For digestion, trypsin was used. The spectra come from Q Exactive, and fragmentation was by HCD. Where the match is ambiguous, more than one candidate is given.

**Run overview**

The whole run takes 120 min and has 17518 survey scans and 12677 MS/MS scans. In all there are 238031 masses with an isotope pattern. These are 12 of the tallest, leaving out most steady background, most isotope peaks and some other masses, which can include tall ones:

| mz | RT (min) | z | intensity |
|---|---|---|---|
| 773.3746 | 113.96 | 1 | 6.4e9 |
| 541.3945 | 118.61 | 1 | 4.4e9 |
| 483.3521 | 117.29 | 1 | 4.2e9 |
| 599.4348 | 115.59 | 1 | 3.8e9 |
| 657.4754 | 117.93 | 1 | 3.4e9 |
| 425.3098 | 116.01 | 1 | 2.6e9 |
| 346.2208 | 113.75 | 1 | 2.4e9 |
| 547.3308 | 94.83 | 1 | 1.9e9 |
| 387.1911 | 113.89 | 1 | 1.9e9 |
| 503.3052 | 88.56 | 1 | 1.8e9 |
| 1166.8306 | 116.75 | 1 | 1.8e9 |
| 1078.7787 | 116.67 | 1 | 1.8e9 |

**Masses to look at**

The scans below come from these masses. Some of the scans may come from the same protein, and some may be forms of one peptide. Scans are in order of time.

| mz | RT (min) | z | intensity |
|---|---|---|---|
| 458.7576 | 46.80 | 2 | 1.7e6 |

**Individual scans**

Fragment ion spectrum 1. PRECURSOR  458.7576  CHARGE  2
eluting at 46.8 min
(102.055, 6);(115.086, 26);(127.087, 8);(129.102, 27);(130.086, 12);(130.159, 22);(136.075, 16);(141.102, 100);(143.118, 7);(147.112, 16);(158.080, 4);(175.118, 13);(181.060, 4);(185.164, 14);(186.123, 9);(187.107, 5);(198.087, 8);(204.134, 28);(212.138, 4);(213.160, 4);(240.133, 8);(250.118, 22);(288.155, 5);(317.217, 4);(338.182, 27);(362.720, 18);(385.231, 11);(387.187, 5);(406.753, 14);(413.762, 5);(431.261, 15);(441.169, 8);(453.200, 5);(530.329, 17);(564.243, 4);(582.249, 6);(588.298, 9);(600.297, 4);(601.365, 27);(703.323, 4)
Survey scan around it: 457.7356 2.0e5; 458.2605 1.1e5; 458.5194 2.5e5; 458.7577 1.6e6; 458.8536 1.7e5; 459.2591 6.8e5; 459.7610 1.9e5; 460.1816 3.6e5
Likeliest peptide: [+57.0215]-SELVNVAK (outside chance, 35%)
Fragment ions: y1-18 (129.102), y5 (530.329), y1 (147.112), y4 (431.261), y1-17 (130.086), imm. E (102.055), b3 (387.187), y3 (317.217), b5 (600.297)

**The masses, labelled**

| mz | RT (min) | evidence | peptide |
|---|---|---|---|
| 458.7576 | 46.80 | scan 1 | [+57.0215]-SELVNVAK (only a guess) |